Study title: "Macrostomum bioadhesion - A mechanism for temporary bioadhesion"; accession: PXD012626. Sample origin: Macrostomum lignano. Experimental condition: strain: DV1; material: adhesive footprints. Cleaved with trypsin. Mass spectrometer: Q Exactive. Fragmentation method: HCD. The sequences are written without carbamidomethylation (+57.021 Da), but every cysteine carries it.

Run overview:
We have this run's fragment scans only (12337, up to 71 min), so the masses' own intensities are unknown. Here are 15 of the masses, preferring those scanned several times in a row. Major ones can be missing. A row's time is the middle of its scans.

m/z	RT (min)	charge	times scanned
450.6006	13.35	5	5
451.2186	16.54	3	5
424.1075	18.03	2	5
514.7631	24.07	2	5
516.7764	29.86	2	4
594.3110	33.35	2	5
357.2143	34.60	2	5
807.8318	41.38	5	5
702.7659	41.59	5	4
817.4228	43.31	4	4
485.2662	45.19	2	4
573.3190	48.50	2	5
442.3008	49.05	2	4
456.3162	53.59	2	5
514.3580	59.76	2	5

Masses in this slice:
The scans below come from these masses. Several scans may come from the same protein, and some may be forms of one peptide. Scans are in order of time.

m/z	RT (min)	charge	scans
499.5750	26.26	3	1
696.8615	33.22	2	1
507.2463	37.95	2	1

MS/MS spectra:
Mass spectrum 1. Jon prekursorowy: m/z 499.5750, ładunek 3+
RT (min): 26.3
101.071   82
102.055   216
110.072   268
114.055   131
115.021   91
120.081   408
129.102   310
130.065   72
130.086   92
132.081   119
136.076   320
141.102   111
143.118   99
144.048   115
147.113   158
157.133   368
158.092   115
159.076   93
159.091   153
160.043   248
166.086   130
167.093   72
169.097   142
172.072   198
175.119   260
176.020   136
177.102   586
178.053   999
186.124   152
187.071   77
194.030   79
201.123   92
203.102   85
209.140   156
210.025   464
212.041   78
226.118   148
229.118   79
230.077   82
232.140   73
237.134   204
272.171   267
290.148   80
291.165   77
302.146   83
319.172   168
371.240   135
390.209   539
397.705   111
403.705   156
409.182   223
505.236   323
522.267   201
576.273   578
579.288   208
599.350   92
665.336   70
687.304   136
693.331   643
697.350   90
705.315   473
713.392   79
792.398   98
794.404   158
Peptide matches: {"HVGDLGNVEADASGR": "almost certain"}
Assigned peaks:
175.119	y1
232.140	y2
319.172	y3
390.209	y4
505.236	y5
576.273	y6
705.315	y7
237.134	b2
409.182	b4
522.267	b5
579.288	b6
290.148	b6(2+)
693.331	b7
792.398	b8
158.092	y1-17
302.146	y3-17
687.304	y7-18
209.140	a2
665.336	a7
102.055	E immonium
110.072	H immonium

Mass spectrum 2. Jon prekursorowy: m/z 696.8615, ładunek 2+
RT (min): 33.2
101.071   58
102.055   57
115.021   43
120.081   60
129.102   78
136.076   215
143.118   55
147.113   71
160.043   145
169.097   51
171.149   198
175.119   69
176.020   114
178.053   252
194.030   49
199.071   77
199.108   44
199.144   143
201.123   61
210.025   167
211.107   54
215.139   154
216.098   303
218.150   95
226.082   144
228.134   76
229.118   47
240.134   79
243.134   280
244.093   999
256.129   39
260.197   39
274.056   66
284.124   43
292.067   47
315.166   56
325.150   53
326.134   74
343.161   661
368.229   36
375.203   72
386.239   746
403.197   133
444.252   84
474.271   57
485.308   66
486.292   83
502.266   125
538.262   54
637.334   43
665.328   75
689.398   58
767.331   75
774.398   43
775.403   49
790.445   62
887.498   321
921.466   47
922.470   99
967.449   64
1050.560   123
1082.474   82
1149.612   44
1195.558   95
Peptide matches: {"NEVYPTGFVPAAK": "almost certain"}
Assigned peaks:
147.113	y1
218.150	y2
386.239	y4
485.308	y5
689.398	y7
790.445	y8
887.498	y9
444.252	y9(2+)
1050.560	y10
244.093	b2
343.161	b3
129.102	y1-18
201.123	y2-17
368.229	y4-18
226.082	b2-18
325.150	b3-18
326.134	b3-17
216.098	a2
315.166	a3
169.097	int. PA
199.108	int. PT
211.107	int. EV-18
229.118	int. EV
240.134	int. PAA
256.129	int. PTG
403.197	int. PTGF
502.266	int. PTGFV
102.055	E immonium
120.081	F immonium
136.076	Y immonium
Another precursor seems to contribute: VVLDTVNDSEFR (2+), giving y1 175.119, b2 199.144, y4 538.262, y6 767.331, y8 967.449, y9 1082.474, y10 1195.558

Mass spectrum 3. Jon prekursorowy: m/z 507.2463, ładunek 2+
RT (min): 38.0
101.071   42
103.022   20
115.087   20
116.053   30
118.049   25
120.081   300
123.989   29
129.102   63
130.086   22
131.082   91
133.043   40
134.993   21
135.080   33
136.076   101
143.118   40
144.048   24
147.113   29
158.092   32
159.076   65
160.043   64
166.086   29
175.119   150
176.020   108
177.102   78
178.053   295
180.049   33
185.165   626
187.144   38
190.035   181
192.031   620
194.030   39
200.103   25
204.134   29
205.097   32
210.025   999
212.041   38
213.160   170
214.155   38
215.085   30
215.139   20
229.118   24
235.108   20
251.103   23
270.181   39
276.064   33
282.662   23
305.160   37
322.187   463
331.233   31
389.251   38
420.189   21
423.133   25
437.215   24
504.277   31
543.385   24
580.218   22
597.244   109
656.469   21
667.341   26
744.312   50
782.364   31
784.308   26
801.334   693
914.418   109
Peptide matches: {"VLGFCDFR": "almost certain"}
Assigned peaks:
175.119	y1
322.187	y2
437.215	y3
597.244	y4
744.312	y5
801.334	y6
914.418	y7
213.160	b2
270.181	b3
158.092	y1-17
305.160	y2-17
420.189	y3-17
580.218	y4-17
784.308	y6-17
185.165	a2
177.102	int. GF-28
205.097	int. GF
276.064	int. CD
423.133	int. FCD
120.081	F immonium
133.043	C(cam) immonium

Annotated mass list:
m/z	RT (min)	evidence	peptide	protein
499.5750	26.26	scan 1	HVGDLGNVEADASGR	superoxide dismutase (A0A267G7C7)
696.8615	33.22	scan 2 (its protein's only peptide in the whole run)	NEVYPTGFVPAAK	WSC domain-containing protein (A0A267ESG6) (rests on one peptide)
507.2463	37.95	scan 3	VLGFCDFR	Sodium/potassium-transporting ATPase subunit alpha (A0A267GWX4)